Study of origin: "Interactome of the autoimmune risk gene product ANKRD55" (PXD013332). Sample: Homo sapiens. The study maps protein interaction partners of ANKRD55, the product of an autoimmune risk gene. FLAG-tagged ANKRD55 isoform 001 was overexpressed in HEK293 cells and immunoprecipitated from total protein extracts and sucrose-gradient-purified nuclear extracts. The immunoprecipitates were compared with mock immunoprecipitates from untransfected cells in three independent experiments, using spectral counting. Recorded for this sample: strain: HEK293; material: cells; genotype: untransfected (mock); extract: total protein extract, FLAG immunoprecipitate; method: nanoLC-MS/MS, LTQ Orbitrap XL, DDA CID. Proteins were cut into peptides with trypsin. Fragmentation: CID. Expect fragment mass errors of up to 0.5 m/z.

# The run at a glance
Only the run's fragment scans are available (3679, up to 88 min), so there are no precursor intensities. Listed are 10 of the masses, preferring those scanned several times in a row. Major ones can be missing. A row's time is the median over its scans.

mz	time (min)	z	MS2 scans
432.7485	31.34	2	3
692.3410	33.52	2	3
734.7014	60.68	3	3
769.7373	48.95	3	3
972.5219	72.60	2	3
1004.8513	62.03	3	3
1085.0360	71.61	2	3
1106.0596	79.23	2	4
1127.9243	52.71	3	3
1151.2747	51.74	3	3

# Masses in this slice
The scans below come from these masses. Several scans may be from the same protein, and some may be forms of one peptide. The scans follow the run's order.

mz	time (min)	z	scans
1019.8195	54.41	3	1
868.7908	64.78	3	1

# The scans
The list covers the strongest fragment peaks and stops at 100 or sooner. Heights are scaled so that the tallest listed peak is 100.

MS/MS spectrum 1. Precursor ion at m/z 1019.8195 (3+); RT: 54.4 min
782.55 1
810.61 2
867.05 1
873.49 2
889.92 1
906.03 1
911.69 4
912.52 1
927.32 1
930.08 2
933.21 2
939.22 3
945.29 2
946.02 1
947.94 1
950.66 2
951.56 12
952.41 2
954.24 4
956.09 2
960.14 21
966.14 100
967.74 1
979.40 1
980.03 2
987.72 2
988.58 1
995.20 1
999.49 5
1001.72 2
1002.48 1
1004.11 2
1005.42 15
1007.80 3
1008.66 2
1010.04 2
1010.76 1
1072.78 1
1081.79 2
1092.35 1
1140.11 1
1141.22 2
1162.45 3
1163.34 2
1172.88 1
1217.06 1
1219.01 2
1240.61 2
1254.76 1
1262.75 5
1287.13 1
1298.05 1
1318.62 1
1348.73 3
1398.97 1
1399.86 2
Leading candidate: none found

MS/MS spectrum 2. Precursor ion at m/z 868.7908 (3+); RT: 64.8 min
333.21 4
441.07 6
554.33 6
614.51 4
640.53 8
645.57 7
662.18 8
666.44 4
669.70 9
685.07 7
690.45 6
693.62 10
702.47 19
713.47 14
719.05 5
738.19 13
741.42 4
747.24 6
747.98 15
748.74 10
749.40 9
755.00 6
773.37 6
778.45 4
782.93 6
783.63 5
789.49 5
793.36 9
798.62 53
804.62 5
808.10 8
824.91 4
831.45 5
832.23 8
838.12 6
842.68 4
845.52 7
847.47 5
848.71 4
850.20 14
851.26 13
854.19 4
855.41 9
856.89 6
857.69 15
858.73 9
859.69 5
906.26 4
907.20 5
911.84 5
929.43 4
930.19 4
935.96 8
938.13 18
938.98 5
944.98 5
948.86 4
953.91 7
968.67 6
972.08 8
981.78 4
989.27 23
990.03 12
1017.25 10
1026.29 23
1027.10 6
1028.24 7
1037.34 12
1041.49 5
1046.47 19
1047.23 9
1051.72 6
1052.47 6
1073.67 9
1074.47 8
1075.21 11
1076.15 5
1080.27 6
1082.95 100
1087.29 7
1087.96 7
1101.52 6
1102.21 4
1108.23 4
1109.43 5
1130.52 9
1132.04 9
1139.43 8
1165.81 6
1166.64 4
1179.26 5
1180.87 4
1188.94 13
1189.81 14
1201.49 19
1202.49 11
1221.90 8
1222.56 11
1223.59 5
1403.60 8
Leading candidate: INNVIDNLIVAPGTFEVQIEEVR plus a sodium ion in place of a proton (+21.982 Da), site not determined, 75% or other, 25%
Annotation:
b5+	554.33
y12++	713.47
y6+	773.37
y14++	798.62
y7-NH3+ or y15++	855.41
y17++	968.67
y18-H2O++	1017.25
y18++	1026.29
b19++	1037.34
y19-H2O++	1073.67
y19++	1082.95
y20++	1132.04
y21++	1188.94

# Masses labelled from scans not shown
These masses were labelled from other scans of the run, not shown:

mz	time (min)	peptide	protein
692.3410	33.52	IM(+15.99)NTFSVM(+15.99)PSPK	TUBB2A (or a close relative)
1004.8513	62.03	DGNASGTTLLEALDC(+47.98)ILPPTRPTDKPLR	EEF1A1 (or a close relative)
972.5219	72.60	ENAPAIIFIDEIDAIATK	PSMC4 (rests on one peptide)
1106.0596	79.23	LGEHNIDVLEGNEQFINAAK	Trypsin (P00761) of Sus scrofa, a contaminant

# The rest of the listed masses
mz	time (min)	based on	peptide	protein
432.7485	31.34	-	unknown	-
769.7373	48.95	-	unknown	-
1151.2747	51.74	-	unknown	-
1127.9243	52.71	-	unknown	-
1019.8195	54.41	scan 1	unknown	-
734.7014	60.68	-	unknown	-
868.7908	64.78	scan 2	INNVIDNLIVAPGTFEVQIEEVR plus a sodium ion in place of a proton (+21.982 Da), site not determined (uncertain)	ILF2, if the peptide is right
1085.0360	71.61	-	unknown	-